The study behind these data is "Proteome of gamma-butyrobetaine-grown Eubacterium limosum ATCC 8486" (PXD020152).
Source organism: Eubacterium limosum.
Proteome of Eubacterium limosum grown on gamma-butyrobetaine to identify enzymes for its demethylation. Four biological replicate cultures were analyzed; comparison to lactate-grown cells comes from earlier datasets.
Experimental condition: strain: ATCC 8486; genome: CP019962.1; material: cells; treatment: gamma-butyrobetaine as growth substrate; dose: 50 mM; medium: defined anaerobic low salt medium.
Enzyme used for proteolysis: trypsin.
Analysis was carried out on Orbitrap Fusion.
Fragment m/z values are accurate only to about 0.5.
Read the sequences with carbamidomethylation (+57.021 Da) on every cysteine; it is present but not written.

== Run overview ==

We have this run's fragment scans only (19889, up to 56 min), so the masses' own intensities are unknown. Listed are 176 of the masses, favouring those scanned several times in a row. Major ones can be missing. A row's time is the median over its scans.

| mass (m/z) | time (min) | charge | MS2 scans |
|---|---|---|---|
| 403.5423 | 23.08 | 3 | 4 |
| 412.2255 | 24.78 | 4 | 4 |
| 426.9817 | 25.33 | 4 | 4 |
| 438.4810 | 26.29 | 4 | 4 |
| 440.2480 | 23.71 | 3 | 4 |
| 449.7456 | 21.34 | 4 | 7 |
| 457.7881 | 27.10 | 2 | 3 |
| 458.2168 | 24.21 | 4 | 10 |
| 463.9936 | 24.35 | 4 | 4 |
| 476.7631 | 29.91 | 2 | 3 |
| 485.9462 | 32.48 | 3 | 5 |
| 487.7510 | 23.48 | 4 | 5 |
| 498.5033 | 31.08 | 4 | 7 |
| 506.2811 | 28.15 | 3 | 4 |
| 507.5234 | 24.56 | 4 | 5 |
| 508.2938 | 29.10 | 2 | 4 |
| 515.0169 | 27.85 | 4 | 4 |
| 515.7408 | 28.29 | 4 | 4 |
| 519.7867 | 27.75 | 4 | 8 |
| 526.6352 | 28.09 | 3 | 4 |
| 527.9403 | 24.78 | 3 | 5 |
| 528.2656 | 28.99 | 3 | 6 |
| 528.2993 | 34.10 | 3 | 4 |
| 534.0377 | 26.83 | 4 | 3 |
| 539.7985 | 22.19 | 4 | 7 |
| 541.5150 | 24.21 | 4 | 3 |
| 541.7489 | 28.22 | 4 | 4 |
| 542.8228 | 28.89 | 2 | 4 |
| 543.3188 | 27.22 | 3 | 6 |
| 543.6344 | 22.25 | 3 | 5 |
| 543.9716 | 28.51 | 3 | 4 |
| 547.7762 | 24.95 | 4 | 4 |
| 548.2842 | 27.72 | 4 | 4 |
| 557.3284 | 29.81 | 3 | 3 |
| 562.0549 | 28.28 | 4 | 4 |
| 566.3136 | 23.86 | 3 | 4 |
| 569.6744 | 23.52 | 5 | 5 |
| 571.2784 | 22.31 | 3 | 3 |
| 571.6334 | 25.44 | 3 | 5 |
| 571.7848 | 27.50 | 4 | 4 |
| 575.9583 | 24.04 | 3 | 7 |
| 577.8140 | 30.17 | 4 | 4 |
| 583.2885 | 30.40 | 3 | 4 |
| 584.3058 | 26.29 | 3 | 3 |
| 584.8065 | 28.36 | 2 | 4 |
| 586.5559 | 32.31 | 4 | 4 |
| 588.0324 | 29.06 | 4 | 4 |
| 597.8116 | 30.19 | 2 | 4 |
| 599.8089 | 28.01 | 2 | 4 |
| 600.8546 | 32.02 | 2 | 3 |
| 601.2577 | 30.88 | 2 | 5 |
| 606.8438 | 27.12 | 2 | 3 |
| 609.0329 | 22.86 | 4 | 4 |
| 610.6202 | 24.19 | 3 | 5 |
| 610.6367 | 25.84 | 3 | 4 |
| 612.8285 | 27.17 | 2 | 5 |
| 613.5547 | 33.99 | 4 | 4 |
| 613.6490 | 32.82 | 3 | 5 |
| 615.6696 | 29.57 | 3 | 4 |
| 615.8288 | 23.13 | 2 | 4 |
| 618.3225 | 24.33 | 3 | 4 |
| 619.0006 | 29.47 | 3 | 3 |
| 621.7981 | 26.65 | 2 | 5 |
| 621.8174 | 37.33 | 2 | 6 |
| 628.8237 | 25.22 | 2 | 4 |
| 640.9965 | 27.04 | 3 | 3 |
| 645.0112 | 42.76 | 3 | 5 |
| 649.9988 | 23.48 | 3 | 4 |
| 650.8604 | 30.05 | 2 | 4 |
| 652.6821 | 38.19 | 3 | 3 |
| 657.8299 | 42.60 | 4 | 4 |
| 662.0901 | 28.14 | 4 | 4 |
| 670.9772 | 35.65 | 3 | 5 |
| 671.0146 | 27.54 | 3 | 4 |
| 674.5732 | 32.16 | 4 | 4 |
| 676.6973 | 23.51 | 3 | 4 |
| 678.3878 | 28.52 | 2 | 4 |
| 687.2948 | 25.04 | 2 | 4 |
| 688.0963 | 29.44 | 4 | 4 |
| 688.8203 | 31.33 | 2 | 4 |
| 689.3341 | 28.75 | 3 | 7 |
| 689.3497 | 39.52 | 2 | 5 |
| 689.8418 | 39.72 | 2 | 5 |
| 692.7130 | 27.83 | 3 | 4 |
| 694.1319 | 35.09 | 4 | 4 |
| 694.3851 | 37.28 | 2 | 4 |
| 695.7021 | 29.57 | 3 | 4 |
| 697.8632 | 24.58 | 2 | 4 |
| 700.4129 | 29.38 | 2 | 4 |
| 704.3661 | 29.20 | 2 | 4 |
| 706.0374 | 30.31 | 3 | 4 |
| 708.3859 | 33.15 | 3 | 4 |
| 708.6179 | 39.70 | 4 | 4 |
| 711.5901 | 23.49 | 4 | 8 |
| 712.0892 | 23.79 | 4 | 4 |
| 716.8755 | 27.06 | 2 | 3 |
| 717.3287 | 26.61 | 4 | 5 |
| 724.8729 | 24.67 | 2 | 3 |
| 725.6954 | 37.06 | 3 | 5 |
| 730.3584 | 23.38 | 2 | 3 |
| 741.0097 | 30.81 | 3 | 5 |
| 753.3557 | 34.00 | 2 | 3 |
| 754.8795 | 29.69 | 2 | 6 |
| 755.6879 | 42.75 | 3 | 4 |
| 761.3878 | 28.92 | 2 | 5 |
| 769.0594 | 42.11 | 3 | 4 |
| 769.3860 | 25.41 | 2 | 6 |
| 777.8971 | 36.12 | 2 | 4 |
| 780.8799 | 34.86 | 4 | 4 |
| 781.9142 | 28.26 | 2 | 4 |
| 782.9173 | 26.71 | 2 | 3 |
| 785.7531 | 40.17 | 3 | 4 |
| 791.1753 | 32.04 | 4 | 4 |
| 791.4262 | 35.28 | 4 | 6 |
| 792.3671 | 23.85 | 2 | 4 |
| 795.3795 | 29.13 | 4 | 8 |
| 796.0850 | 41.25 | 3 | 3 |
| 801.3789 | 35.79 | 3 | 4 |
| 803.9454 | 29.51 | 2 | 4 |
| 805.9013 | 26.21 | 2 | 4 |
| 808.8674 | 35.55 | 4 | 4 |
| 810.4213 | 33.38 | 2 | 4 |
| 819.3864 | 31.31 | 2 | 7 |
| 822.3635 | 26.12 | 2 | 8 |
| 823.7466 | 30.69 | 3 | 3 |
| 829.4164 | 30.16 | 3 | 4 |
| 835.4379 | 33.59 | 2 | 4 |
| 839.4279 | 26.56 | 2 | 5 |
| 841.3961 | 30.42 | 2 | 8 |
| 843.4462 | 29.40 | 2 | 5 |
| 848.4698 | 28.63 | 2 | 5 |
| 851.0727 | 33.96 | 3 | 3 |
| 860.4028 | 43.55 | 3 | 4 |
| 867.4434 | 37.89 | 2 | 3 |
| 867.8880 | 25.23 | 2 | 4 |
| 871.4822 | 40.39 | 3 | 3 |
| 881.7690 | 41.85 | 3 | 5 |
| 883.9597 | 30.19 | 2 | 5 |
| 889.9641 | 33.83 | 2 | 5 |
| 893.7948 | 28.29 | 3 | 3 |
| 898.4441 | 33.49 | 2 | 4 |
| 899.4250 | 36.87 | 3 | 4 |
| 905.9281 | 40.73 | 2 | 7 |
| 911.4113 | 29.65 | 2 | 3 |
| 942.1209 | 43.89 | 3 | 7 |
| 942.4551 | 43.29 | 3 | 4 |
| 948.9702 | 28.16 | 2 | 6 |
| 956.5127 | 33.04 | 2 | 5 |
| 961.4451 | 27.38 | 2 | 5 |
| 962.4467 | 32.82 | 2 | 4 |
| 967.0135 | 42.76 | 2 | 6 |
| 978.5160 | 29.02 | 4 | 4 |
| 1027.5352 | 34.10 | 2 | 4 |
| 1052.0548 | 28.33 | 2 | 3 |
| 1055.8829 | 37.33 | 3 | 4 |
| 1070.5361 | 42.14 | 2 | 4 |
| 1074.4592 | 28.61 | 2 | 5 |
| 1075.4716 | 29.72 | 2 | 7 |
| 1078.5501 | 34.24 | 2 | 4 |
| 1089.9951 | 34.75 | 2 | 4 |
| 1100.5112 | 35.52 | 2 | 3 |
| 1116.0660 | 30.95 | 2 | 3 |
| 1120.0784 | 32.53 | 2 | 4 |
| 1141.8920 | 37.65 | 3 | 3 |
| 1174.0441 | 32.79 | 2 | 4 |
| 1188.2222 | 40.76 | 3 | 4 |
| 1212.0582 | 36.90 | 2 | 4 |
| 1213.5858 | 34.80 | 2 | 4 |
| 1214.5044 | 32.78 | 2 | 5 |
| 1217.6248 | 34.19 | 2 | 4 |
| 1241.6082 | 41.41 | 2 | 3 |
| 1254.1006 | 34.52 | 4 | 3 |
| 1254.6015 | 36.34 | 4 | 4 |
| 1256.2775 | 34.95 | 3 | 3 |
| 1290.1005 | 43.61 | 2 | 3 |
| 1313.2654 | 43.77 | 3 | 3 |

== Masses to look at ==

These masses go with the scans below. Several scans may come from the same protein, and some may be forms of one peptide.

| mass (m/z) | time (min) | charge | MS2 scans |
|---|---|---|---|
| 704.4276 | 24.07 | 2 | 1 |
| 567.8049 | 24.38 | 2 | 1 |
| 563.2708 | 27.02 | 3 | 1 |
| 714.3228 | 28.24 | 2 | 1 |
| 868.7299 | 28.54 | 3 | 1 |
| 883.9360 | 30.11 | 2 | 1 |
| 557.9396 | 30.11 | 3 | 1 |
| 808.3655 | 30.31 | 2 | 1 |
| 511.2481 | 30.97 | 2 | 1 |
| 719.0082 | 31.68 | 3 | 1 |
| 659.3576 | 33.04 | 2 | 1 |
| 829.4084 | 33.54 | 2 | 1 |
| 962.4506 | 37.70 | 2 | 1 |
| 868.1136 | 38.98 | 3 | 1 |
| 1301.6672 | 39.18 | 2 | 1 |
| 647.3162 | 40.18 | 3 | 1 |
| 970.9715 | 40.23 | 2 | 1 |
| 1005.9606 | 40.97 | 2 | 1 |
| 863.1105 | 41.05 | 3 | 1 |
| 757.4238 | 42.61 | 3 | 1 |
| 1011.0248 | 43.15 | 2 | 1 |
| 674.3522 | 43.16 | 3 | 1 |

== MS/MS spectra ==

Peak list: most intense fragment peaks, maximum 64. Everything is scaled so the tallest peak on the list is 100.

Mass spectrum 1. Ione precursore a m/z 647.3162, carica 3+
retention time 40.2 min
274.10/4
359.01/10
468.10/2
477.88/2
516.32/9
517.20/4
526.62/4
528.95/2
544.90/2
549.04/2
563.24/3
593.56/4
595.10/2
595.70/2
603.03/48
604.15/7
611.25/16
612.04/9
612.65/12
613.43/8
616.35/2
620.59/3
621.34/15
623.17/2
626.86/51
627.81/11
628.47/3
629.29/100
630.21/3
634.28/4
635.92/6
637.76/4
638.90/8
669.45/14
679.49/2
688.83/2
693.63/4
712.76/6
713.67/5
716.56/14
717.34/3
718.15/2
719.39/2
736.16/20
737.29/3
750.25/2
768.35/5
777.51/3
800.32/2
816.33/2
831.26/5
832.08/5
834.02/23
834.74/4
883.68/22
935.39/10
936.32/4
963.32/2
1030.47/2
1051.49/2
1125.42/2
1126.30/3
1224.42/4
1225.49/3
Assigned peaks:
274.10,y2
359.01,y6++
516.32,y4
517.20,y4 isotope
603.03,y10++
612.65,b11++
669.45,b12++
712.76,b13++
716.56,y6
736.16,b7
737.29,b7 isotope
777.51,b14++
834.02,b15++
883.68,b16++
1125.42,b10
1224.42,b11
1225.49,b11 isotope
Leading candidate: DYGDEGVPEYVISELVR 90%
Protein: Dihydrofolate reductase (B2M23_04495, A0AAC9W2E8)

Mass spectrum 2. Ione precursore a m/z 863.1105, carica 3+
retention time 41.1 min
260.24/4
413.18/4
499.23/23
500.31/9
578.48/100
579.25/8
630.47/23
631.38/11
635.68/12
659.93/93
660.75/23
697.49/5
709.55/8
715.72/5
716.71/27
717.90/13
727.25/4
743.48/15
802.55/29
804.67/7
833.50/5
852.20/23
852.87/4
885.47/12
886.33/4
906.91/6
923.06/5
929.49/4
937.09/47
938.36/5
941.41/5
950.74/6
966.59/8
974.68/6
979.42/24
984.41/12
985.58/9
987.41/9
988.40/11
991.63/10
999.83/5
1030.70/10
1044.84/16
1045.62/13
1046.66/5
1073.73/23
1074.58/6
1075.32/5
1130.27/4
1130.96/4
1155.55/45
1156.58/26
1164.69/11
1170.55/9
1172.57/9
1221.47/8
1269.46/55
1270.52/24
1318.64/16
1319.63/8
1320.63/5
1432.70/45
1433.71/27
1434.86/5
Assigned peaks:
260.24,y2
499.23,y5
500.31,y5 isotope
578.48,y11++
630.47,y6
631.38,y6 isotope
635.68,b13++
659.93,y12++
709.55,y13++
716.71,b14++
743.48,y7
802.55,y15++
852.20,y16++
885.47,b9
886.33,b9 isotope
923.06,b18++
937.09,y18++
966.59,b10-H2O
979.42,b19++
984.41,b10
985.58,b10 isotope
987.41,y9
1044.84,b20++
1073.73,y20++
1130.27,y21++
1155.55,y11
1156.58,y11 isotope
1164.69,b23++
1170.55,b12
1221.47,b24++
1269.46,b13
1270.52,b13 isotope
1318.64,y12
1319.63,y12 isotope
1432.70,b14
1433.71,b14 isotope
Leading candidate: AADALSWGLVN[+0.9840]AVYPADELMPAALK 95%
Protein: short-chain-enoyl-CoA hydratase (B2M23_01190, A0AAC9QRI4)

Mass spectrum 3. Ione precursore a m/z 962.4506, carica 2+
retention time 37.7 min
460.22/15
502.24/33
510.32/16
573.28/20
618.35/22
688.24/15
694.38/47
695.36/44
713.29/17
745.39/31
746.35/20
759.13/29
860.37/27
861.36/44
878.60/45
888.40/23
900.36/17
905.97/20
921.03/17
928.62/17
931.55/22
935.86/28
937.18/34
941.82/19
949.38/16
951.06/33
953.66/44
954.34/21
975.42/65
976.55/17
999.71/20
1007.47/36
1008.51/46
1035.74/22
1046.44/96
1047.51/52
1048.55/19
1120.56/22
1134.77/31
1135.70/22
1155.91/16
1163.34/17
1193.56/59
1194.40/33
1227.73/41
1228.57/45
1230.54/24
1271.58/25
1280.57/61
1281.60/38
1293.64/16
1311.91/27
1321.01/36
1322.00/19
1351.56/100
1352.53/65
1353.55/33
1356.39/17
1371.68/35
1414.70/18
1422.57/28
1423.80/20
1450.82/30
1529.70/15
Assigned peaks:
502.24,y4
573.28,b5
688.24,y5
713.29,b7-H2O
745.39,y6
860.37,y7
861.36,b8-NH3
905.97,y16++
949.38,b9
953.66,prec-H2O++
975.42,y8
976.55,y8 isotope
1046.44,y9
1047.51,y9 isotope
1193.56,y10
1194.40,y10 isotope
1280.57,y11
1281.60,y11 isotope
1351.56,y12
1352.53,y12 isotope
1422.57,b13
Leading candidate: INDMVASFADDGWDIVR 99%
Protein: Arsenical resistance operon transcriptional repressor ArsD (B2M23_07415, A0AAC9QTF0)

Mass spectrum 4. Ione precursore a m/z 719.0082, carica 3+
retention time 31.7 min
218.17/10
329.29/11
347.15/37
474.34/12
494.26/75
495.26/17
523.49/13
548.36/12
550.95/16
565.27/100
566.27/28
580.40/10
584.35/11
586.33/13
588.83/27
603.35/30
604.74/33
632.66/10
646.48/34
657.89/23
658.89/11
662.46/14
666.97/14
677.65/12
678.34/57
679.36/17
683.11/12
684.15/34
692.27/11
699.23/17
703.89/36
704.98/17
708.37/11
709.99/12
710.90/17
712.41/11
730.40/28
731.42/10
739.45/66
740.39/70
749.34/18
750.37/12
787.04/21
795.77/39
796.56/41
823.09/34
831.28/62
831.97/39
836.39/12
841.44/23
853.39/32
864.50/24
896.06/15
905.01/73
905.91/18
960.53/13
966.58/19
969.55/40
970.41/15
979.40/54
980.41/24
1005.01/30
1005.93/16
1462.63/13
Assigned peaks:
218.17,y2
347.15,y3
494.26,y4
495.26,y4 isotope
523.49,b10++
565.27,y5
566.27,y5 isotope
584.35,y11++
588.83,b11++
646.48,b12++
657.89,y12++
678.34,y6
679.36,y6 isotope
703.89,b13++
712.41,b7
730.40,b14-H2O++
739.45,b14++
749.34,y7
787.04,b15-H2O++
795.77,b15++
831.28,b16++
841.44,b8
864.50,y8
896.06,b17-H2O++
905.01,b17++
960.53,b18-H2O++ or a9
969.55,b18++
979.40,y9
980.41,y9 isotope
1005.01,b19++
Leading candidate: KAINDGLEM[+15.9949]GMDDAIAFEAK 90% or KAINDGLEMGM[+15.9949]DDAIAFEAK 10%
Too few site-determining ions to place the modification firmly.
Protein: short-chain-enoyl-CoA hydratase (B2M23_01190, A0AAC9QRI4)

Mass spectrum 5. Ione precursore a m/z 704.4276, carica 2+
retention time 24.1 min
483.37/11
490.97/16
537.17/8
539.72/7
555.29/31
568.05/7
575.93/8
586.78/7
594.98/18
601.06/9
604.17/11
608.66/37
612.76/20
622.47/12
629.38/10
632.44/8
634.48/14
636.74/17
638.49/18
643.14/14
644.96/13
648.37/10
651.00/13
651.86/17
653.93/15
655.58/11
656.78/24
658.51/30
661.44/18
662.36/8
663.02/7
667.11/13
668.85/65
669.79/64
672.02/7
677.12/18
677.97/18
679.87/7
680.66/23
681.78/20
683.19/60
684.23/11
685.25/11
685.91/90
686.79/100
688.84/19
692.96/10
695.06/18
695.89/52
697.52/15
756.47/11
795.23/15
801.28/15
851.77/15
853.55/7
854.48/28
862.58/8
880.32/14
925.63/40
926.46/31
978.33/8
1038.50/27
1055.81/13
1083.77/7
Assigned peaks:
483.37,b5
555.29,y5
568.05,b12++
695.89,prec-H2O++
853.55,b9
854.48,y8
925.63,y9
1038.50,y10
Leading candidate: LAGKIANNAPIAVR 99%
Protein: short-chain-enoyl-CoA hydratase (B2M23_01190, A0AAC9QRI4)

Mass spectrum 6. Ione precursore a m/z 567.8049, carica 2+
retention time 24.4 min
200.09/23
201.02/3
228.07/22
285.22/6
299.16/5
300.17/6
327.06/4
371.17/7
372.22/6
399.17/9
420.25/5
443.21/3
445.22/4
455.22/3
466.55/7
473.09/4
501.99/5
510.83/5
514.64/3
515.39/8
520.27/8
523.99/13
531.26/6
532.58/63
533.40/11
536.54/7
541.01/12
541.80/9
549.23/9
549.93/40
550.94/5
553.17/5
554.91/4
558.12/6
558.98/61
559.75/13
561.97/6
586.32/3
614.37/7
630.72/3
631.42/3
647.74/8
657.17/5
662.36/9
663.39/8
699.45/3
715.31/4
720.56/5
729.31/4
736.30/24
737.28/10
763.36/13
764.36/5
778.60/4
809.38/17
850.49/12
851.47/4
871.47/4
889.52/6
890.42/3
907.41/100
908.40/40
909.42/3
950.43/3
Assigned peaks:
200.09,a2 or y2-H2O
228.07,b2
285.22,b3
420.25,y4
455.22,b5-H2O
473.09,b5
510.83,y10++
531.26,y5-H2O
549.23,y5
558.98,prec-H2O++
586.32,b6
662.36,y6
715.31,b7
763.36,y7
764.36,y7 isotope
850.49,y8
851.47,y8 isotope
907.41,y9
908.40,y9 isotope
Leading candidate: NLGSTLETTAK 99%
Protein: DUF948 domain-containing protein (B2M23_11740, A0AAC9W3E0)

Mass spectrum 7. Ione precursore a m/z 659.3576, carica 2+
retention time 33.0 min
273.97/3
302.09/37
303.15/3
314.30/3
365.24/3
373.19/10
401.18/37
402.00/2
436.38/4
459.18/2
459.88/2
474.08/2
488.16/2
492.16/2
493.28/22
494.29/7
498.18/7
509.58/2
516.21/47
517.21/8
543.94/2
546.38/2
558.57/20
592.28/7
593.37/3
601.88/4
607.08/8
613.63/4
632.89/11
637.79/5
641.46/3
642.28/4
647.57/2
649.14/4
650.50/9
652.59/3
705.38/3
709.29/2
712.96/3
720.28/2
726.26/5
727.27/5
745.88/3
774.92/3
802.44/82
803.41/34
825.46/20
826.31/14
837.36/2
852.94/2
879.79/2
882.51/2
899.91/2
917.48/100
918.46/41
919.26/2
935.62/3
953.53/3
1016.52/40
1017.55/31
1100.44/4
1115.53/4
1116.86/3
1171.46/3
Assigned peaks:
302.09,b3
365.24,y3
373.19,a4
401.18,b4
402.00,b4 isotope
488.16,a5
493.28,y5
494.29,y5 isotope
498.18,b5-H2O
516.21,b5
517.21,b5 isotope
558.57,y11++
592.28,y6
593.37,y6 isotope
607.08,y12-H2O++
650.50,prec-H2O++
705.38,y7
726.26,b7
802.44,y8
803.41,y8 isotope
825.46,b8
826.31,b8 isotope
882.51,b9
917.48,y9
918.46,y9 isotope
953.53,b10
1016.52,y10
1017.55,y10 isotope
1100.44,b11
1115.53,y11
1171.46,b12
Leading candidate: SDVVDPLVGAFAK 99%
Protein: DUF948 domain-containing protein (B2M23_11740, A0AAC9W3E0)

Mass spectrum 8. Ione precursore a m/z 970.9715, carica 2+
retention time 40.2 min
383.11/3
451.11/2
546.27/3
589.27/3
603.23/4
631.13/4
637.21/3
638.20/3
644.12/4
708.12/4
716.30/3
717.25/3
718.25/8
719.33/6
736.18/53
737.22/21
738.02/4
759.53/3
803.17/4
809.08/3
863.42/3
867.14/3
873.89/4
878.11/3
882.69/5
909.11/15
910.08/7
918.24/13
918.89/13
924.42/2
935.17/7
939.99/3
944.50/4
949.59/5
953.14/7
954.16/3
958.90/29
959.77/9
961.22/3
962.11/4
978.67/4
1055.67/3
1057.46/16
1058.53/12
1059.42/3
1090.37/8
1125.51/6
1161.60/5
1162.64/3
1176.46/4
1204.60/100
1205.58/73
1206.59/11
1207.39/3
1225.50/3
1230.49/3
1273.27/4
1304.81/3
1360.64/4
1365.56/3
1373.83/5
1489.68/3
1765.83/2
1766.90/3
Assigned peaks:
451.11,b4
603.23,y5
637.21,b6
708.12,a7
716.30,y6
718.25,b7-H2O
736.18,b7
737.22,b7 isotope
978.67,y8
1090.37,y9-NH3
1125.51,b10
1204.60,y10
1205.58,y10 isotope
1360.64,y12
1489.68,y13
1765.83,b16
1766.90,b16 isotope
Leading candidate: DYGDEGVPEYVISELVR as its M+1 isotope 99%
Protein: Dihydrofolate reductase (B2M23_04495, A0AAC9W2E8)

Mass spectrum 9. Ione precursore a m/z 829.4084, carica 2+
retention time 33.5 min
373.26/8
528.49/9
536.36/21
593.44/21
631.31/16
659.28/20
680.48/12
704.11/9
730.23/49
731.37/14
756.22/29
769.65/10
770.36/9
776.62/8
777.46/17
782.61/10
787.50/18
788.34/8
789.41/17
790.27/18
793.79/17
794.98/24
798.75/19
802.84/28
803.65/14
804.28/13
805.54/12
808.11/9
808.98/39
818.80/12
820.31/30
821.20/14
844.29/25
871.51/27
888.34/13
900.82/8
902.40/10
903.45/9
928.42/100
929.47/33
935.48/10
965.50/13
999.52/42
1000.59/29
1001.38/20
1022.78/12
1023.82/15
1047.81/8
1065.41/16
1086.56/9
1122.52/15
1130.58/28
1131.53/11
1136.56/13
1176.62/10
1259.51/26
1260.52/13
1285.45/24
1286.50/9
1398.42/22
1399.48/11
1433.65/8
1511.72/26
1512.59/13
Assigned peaks:
373.26,y3
528.49,b5
536.36,y4
593.44,y5
631.31,a6
659.28,b6
730.23,b7
731.37,b7 isotope
756.22,y6
787.50,b8
788.34,b8 isotope
820.31,prec-H2O++
871.51,y7
902.40,b9
928.42,y8
929.47,y8 isotope
999.52,y9
1000.59,y9 isotope
1065.41,b10
1122.52,b11
1130.58,y10
1131.53,y10 isotope
1259.51,y11
1260.52,y11 isotope
1285.45,b12
1286.50,b12 isotope
1398.42,b13
1399.48,b13 isotope
1511.72,b14
1512.59,b14 isotope
Leading candidate: AVDIEMAGDYGYIIK 99%
Protein: Homoserine dehydrogenase (B2M23_13935, A0AAC9W3X8)

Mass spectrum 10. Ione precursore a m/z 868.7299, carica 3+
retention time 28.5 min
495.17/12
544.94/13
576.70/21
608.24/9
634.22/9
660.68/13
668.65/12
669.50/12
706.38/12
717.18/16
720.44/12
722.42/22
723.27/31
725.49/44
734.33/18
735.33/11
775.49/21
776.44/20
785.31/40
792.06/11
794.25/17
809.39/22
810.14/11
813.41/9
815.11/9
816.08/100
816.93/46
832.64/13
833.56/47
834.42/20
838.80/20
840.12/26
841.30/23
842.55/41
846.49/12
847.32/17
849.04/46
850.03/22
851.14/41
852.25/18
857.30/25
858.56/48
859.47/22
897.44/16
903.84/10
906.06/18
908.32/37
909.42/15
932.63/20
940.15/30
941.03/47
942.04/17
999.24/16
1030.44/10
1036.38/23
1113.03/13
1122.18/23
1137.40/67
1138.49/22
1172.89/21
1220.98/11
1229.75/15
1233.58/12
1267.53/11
Assigned peaks:
576.70,b10++
608.24,y5
634.22,b11++
723.27,y6
725.49,b13-H2O++
734.33,b13++
785.31,b14++
794.25,y7
833.56,y15++
849.04,b15++
906.06,b16++
908.32,y8
909.42,y8 isotope
999.24,b18++
1036.38,y9
1122.18,b20++
1137.40,y10
1138.49,y10 isotope
1229.75,b22++
1267.53,b11
Leading candidate: AQIHNIM[+15.9949]DNVDSITQNADDMTNK 99%
Protein: DUF948 domain-containing protein (B2M23_11740, A0AAC9W3E0)

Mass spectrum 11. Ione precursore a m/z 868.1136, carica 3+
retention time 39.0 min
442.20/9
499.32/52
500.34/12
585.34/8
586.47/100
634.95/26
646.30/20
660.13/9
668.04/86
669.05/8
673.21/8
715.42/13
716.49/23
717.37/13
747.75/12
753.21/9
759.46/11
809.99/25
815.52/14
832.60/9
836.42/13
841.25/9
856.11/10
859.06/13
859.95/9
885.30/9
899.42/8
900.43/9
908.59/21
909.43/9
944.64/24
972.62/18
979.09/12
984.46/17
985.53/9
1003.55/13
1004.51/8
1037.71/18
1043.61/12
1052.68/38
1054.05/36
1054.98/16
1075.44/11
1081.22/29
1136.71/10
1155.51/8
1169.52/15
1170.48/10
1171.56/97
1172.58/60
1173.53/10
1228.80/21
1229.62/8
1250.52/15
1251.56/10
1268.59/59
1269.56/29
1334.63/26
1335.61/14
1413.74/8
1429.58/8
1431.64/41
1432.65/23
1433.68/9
Relative to scan 2, the neutral mass is about 15.01 Da heavier. The peaks in common include scan 2's b9, b10, b14++, b19++ and y5. Moved by the same mass, divided by the ion's charge: scan 2's b20++ to 1052.68, b24++ to 1228.80, y11++ to 586.47, y15++ to 809.99, y18++ to 944.64.
Assigned peaks:
442.20,b5
499.32,y5
500.34,y5 isotope
585.34,b12++
586.47,y11++
634.95,b13++
646.30,y6
668.04,y12++
715.42,b7
716.49,b14++
759.46,y7
809.99,y15++
885.30,b9
944.64,y18++
979.09,b19++
984.46,b10
985.53,b10 isotope
1003.55,y9
1004.51,y9 isotope
1037.71,y19++
1043.61,b20-H2O++
1052.68,b20++
1081.22,y20++
1136.71,b22++
1169.52,b12
1170.48,b12 isotope
1171.56,y11
1172.58,y11 isotope
1228.80,b24++
1268.59,b13
1269.56,b13 isotope
1334.63,y12
1335.61,y12 isotope
1431.64,b14
1432.65,b14 isotope
Leading candidate: AADALSWGLVNAVYPADELM[+15.9949]PAALK 99%
Protein: short-chain-enoyl-CoA hydratase (B2M23_01190, A0AAC9QRI4)

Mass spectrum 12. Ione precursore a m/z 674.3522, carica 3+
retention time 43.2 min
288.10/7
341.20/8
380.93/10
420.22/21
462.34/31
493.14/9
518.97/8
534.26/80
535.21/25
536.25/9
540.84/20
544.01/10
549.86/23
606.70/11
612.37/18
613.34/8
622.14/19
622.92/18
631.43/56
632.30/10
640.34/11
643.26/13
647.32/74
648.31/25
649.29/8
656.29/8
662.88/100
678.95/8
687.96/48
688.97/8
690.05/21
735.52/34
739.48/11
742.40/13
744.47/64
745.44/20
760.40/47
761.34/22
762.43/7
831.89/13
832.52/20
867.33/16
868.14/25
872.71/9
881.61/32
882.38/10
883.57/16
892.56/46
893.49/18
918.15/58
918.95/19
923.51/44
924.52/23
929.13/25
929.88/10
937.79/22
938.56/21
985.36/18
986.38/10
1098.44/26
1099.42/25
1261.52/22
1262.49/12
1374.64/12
Assigned peaks:
288.10,b3
341.20,b4-H2O
380.93,y6++
420.22,y3
462.34,y7++
493.14,b11++
518.97,y8++
534.26,y4
535.21,y4 isotope
540.84,b12-H2O++
549.86,b12++
631.43,b13++
640.34,y11++
643.26,b7
647.32,y5
648.31,y5 isotope
678.95,b14-H2O++
687.96,b14++
690.05,y12++
735.52,b15-H2O++
739.48,y13++
742.40,b8 or y6-H2O
744.47,b15++
760.40,y6
761.34,y6 isotope
831.89,y15++
867.33,y16++
881.61,b17++
918.15,y17++
923.51,y7
924.52,y7 isotope
929.13,b18-H2O++
937.79,b18++
985.36,b11
986.38,b11 isotope
1098.44,b12
1261.52,b13
1262.49,b13 isotope
1374.64,b14
Leading candidate: DATANAVVGDALYIINCIK 99%
Protein: Homoserine dehydrogenase (B2M23_13935, A0AAC9W3X8)

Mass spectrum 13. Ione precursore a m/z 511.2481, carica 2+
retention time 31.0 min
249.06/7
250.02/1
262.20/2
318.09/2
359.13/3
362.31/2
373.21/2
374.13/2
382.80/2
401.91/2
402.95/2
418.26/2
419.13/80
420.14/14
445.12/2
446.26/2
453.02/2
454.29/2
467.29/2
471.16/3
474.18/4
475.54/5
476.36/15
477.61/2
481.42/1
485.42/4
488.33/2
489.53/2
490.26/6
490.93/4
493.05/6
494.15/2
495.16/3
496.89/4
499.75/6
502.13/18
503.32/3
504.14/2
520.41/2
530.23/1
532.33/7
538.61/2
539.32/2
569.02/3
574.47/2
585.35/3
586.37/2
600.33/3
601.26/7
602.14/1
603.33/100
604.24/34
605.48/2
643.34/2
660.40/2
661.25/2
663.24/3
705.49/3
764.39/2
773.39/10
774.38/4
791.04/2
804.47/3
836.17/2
Assigned peaks:
249.06,y2
359.13,b4
419.13,y4
420.14,y4 isotope
490.26,b5
502.13,prec-H2O++
532.33,y5
585.35,b6-H2O
603.33,b6
604.24,b6 isotope
660.40,b7
663.24,y6
773.39,b8
774.38,b8 isotope
Leading candidate: ATSVMIGIDD 99%
Protein: Molybdenum-pterin-binding protein (B2M23_18525, A0A0U3FVB3)

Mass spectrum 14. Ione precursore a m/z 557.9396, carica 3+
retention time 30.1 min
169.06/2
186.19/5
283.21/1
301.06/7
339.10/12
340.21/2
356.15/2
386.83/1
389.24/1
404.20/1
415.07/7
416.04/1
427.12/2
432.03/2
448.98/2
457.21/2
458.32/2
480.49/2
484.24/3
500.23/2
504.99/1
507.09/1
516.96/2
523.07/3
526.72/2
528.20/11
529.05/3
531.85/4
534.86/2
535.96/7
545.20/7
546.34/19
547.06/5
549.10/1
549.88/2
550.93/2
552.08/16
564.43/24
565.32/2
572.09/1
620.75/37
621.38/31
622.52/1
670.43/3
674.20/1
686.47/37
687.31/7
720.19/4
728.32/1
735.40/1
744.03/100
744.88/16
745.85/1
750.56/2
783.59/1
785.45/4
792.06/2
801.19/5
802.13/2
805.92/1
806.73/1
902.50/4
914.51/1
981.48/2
Assigned peaks:
169.06,b2-NH3
186.19,b2
301.06,b3
415.07,b4-NH3
416.04,b4-NH3 isotope
432.03,b4
484.24,y4
528.20,b5-NH3
529.05,b5-NH3 isotope
535.96,y10++
552.08,prec-H2O+++
564.43,y11++
620.75,y12++
670.43,y6
686.47,y13++
744.03,y14++
785.45,y7
Leading candidate: ANDMLGGVEDSVSHLK 99%
Protein: DUF948 domain-containing protein (B2M23_11740, A0AAC9W3E0)

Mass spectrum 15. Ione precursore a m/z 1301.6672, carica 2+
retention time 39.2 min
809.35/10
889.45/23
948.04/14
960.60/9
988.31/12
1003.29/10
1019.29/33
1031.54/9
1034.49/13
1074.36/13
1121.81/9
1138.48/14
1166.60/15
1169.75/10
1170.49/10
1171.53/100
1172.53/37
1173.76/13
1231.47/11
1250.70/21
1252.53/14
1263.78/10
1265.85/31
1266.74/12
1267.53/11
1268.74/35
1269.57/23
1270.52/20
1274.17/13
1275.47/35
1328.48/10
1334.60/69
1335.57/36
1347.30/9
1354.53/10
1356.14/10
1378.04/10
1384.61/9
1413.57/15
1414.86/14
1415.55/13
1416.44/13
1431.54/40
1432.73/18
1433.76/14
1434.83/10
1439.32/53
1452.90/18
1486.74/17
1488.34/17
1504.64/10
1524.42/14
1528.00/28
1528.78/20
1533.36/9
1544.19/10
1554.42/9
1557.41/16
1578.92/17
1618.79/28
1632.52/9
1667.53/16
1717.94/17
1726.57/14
Same neutral mass as scan 11, at another charge and at about the same time. Recurring here: that scan's b12, b13, b14, y11 and y12.
Assigned peaks:
1074.36,y10
1169.75,b12
1171.53,y11
1172.53,y11 isotope
1250.70,b13-H2O
1268.74,b13
1269.57,b13 isotope
1334.60,y12
1335.57,y12 isotope
1431.54,b14
1432.73,b14 isotope
1486.74,y14-H2O
1504.64,y14
1618.79,y15
1717.94,y16
Leading candidate: AADALSWGLVNAVYPADELM[+15.9949]PAALK 90%
Protein: short-chain-enoyl-CoA hydratase (B2M23_01190, A0AAC9QRI4)

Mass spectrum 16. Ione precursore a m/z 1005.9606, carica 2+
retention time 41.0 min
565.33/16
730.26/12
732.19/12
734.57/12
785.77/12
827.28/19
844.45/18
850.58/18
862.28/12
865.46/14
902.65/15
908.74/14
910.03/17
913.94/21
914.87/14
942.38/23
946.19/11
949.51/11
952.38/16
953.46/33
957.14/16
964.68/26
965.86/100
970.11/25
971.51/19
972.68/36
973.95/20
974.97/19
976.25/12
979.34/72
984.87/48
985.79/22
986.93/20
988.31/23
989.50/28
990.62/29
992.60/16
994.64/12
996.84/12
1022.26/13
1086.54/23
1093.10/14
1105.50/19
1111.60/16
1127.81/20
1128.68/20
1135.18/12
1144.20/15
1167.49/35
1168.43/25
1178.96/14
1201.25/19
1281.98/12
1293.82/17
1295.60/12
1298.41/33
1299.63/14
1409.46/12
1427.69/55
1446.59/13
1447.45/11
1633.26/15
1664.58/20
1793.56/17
Assigned peaks:
565.33,y5
732.19,y7-NH3
827.28,b8-NH3
844.45,b8
913.94,y17++
979.34,y9
996.84,prec-H2O++
1167.49,y11
1168.43,y11 isotope
1298.41,y12
1409.46,y13-H2O
1427.69,y13
1446.59,b14
1447.45,b14 isotope
1664.58,b16
1793.56,b17
Leading candidate: AINDGLEMGMDDAIAFEAK 99%
Protein: short-chain-enoyl-CoA hydratase (B2M23_01190, A0AAC9QRI4)

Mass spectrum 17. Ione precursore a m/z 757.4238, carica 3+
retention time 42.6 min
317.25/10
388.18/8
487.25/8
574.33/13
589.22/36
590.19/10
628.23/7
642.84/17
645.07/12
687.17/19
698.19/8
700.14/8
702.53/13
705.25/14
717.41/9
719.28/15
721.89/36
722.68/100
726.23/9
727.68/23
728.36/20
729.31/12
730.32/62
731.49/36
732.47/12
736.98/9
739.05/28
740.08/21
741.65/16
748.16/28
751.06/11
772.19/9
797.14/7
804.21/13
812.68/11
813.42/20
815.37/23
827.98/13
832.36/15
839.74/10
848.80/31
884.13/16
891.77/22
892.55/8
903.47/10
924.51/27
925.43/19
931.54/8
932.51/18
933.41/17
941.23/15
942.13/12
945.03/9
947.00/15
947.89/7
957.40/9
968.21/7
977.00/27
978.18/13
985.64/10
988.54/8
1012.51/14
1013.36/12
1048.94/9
Assigned peaks: none
Leading candidate: no confident match

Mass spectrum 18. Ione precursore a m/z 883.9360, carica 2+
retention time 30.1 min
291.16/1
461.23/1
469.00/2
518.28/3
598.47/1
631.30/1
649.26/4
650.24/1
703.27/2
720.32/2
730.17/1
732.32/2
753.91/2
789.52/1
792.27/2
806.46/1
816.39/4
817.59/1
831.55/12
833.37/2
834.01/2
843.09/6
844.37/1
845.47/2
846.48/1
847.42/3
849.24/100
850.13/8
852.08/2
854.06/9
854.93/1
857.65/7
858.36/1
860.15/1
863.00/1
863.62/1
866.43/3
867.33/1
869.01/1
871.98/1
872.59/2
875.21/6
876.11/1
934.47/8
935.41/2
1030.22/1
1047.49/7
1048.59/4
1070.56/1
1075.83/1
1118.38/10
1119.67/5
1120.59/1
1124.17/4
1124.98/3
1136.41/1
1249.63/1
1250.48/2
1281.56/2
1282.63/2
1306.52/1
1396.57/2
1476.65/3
Assigned peaks:
291.16,y3
518.28,y6
649.26,b5
650.24,b5 isotope
703.27,b6-NH3
732.32,y8
816.39,b7-NH3
847.42,y9
934.47,y10
935.41,y10 isotope
1047.49,y11
1048.59,y11 isotope
1118.38,b10-H2O or y12
1476.65,b14
Leading candidate: NEQNYALSDTLGGLGSK 99%
Protein: Dihydrofolate reductase (B2M23_04495, A0AAC9W2E8)

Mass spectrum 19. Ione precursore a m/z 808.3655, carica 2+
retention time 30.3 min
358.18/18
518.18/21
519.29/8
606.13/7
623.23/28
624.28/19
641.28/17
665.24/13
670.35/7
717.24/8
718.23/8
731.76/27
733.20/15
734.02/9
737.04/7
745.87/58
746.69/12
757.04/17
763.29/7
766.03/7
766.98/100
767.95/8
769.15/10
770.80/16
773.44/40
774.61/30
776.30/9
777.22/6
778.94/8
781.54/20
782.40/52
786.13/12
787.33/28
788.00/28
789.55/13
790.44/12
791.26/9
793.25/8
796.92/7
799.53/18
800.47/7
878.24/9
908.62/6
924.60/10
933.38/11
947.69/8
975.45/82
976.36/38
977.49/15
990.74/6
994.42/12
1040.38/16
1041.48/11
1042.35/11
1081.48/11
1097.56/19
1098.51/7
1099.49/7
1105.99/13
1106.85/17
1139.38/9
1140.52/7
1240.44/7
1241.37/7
Assigned peaks:
358.18,y3
518.18,y4
519.29,y4 isotope
623.23,b5-H2O
641.28,b5
665.24,y5
670.35,y11++
799.53,prec-H2O++
878.24,y7
933.38,b8-H2O
975.45,y8
976.36,y8 isotope
1081.48,b9-NH3
1240.44,b10-H2O
1241.37,b10-NH3
Leading candidate: EFSNYPNVFCPNK 99%
Protein: Dihydrofolate reductase (B2M23_04495, A0AAC9W2E8)

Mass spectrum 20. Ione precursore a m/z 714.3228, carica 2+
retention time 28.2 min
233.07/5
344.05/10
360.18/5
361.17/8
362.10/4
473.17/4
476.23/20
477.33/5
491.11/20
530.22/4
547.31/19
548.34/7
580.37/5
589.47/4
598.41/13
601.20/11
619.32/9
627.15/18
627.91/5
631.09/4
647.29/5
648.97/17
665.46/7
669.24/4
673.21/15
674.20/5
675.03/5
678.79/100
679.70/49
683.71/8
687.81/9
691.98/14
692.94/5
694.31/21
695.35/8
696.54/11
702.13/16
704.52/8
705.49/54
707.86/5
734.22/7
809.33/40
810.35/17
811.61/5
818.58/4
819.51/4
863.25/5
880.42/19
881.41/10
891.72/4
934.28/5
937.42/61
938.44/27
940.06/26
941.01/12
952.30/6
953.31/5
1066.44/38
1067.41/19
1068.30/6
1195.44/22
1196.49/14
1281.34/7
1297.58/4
Assigned peaks:
233.07,b2
344.05,b3-H2O
361.17,y3
362.10,b3
473.17,b4-H2O
476.23,y4
477.33,y4 isotope
491.11,b4
547.31,y5
548.34,y5 isotope
598.41,y11++
601.20,b6-H2O
619.32,b6
648.97,y12++
694.31,y6
695.35,y6 isotope
705.49,prec-H2O++
734.22,b7
809.33,y7
810.35,y7 isotope
863.25,b8-H2O
880.42,y8
881.41,y8 isotope
934.28,b9-H2O
937.42,y9
938.44,y9 isotope
952.30,b9
1066.44,y10
1195.44,y11
1196.49,y11 isotope
1281.34,b12
Leading candidate: MTEEGADFADTLK 99%
Protein: Homoserine dehydrogenase (B2M23_13935, A0AAC9W3X8)

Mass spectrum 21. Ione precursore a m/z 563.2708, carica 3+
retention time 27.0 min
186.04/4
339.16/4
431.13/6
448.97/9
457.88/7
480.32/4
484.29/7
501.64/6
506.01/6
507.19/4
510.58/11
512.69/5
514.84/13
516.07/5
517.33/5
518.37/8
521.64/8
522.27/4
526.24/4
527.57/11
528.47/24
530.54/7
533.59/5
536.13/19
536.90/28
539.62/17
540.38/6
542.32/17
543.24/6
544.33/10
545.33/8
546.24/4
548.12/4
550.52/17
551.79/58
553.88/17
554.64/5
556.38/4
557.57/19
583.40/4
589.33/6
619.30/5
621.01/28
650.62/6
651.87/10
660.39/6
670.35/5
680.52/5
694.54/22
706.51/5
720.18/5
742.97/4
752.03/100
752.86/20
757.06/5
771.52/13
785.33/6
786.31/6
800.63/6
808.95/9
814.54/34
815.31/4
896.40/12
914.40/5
Relative to scan 14, the neutral mass is about 15.99 Da heavier. Recurring here: that scan's b2, y4, y6, y7, y10++ and y12++. Shifted by that mass, divided by the ion's charge: that scan's y13++ to 694.54, y14++ to 752.03.
Assigned peaks:
186.04,b2
431.13,b4-NH3
448.97,y8-H2O++
484.29,y4
536.13,y10++
539.62,y15+++
544.33,b11-H2O++ or b5-NH3
557.57,prec-H2O+++
583.40,y5
621.01,y12++
670.35,y6
694.54,y13++
752.03,y14++
771.52,b15++
785.33,y7
808.95,y15++
896.40,y8-H2O
914.40,y8
Leading candidate: ANDM[+15.9949]LGGVEDSVSHLK 99%
Protein: DUF948 domain-containing protein (B2M23_11740, A0AAC9W3E0)

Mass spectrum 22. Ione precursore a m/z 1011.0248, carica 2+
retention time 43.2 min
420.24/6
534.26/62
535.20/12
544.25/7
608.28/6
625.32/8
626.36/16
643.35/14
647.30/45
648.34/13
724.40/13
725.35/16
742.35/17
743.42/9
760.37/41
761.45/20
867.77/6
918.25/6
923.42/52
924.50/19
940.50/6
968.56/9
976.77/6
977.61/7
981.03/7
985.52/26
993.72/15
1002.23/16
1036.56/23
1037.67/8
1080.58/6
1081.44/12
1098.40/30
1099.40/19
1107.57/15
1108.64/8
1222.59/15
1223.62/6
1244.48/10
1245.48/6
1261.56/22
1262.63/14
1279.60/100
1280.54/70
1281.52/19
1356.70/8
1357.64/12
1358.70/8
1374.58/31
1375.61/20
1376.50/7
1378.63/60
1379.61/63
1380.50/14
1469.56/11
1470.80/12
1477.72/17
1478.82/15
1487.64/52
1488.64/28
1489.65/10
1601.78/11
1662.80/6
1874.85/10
Same neutral mass as scan 12, at another charge and at about the same time. Recurring here: that scan's b13, b14, y3, y4, y5, y6, y7 and y17++.
Assigned peaks:
420.24,y3
534.26,y4
535.20,y4 isotope
544.25,b6
625.32,b7-H2O
643.35,b7
647.30,y5
648.34,y5 isotope
724.40,b8-H2O
725.35,b8-NH3
742.35,b8
743.42,b8 isotope
760.37,y6
761.45,y6 isotope
918.25,y17++
923.42,y7
924.50,y7 isotope
985.52,b11
1002.23,prec-H2O++
1036.56,y8
1037.67,y8 isotope
1080.58,b12-H2O
1081.44,b12-NH3
1098.40,b12
1099.40,b12 isotope
1107.57,y9
1108.64,y9 isotope
1222.59,y10
1223.62,y10 isotope
1244.48,b13-NH3
1245.48,b13-NH3 isotope
1261.56,b13
1279.60,y11
1280.54,y11 isotope
1356.70,b14-H2O
1357.64,b14-NH3
1358.70,b14-NH3 isotope
1374.58,b14
1375.61,b14 isotope
1378.63,y12
1379.61,y12 isotope
1477.72,y13
1478.82,y13 isotope
1487.64,b15
1488.64,b15 isotope
1601.78,b16
1662.80,y15
1874.85,b18
Leading candidate: DATANAVVGDALYIINCIK 99%
Protein: Homoserine dehydrogenase (B2M23_13935, A0AAC9W3X8)

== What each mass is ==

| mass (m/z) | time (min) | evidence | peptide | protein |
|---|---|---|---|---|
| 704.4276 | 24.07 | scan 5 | LAGKIANNAPIAVR | short-chain-enoyl-CoA hydratase (A0AAC9QRI4) |
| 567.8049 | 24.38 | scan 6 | NLGSTLETTAK | DUF948 domain-containing protein (A0AAC9W3E0) |
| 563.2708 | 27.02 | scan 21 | ANDM[+15.9949]LGGVEDSVSHLK | DUF948 domain-containing protein (A0AAC9W3E0) |
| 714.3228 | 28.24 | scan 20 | MTEEGADFADTLK | Homoserine dehydrogenase (A0AAC9W3X8) |
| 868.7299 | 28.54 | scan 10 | AQIHNIM[+15.9949]DNVDSITQNADDMTNK | DUF948 domain-containing protein (A0AAC9W3E0) |
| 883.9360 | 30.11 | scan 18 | NEQNYALSDTLGGLGSK | Dihydrofolate reductase (A0AAC9W2E8) |
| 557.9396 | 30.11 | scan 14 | ANDMLGGVEDSVSHLK | DUF948 domain-containing protein (A0AAC9W3E0) |
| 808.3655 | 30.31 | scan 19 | EFSNYPNVFCPNK | Dihydrofolate reductase (A0AAC9W2E8) |
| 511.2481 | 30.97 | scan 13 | ATSVMIGIDD | Molybdenum-pterin-binding protein (A0A0U3FVB3) |
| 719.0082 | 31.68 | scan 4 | KAINDGLEM[+15.9949]GMDDAIAFEAK (site uncertain) | short-chain-enoyl-CoA hydratase (A0AAC9QRI4) |
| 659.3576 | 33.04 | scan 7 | SDVVDPLVGAFAK | DUF948 domain-containing protein (A0AAC9W3E0) |
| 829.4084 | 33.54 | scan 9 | AVDIEMAGDYGYIIK | Homoserine dehydrogenase (A0AAC9W3X8) |
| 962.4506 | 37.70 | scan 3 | INDMVASFADDGWDIVR | Arsenical resistance operon transcriptional repressor ArsD (A0AAC9QTF0) |
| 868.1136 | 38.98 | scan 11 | AADALSWGLVNAVYPADELM[+15.9949]PAALK | short-chain-enoyl-CoA hydratase (A0AAC9QRI4) |
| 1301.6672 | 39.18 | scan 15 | AADALSWGLVNAVYPADELM[+15.9949]PAALK | short-chain-enoyl-CoA hydratase (A0AAC9QRI4) |
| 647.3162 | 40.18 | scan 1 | DYGDEGVPEYVISELVR | Dihydrofolate reductase (A0AAC9W2E8) |
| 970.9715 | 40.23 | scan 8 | DYGDEGVPEYVISELVR as its M+1 isotope | Dihydrofolate reductase (A0AAC9W2E8) |
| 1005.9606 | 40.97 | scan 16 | AINDGLEMGMDDAIAFEAK | short-chain-enoyl-CoA hydratase (A0AAC9QRI4) |
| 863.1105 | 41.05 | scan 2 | AADALSWGLVN[+0.9840]AVYPADELMPAALK | short-chain-enoyl-CoA hydratase (A0AAC9QRI4) |
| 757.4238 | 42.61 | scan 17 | unknown | - |
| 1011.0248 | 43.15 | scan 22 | DATANAVVGDALYIINCIK | Homoserine dehydrogenase (A0AAC9W3X8) |
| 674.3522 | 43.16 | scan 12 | DATANAVVGDALYIINCIK | Homoserine dehydrogenase (A0AAC9W3X8) |

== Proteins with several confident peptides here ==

- Scans 1, 8, 18 and 19: 3 peptides of Dihydrofolate reductase (B2M23_04495, A0AAC9W2E8). These scans cover residues 104-120 and 242-271 of its 300 residues.
- Scans 2, 4, 5, 11, 15 and 16: 4 peptides of short-chain-enoyl-CoA hydratase (B2M23_01190, A0AAC9QRI4). These scans cover residues 167-205 and 209-228 of its 258 residues.
- Scans 6, 7, 10, 14 and 21: 4 peptides of DUF948 domain-containing protein (B2M23_11740, A0AAC9W3E0). These scans cover residues 33-43 and 50-101 of its 127 residues.
- Scans 9, 12, 20 and 22: 3 peptides of Homoserine dehydrogenase (B2M23_13935, A0AAC9W3X8). These scans cover residues 166-178, 230-244 and 302-320 of its 414 residues.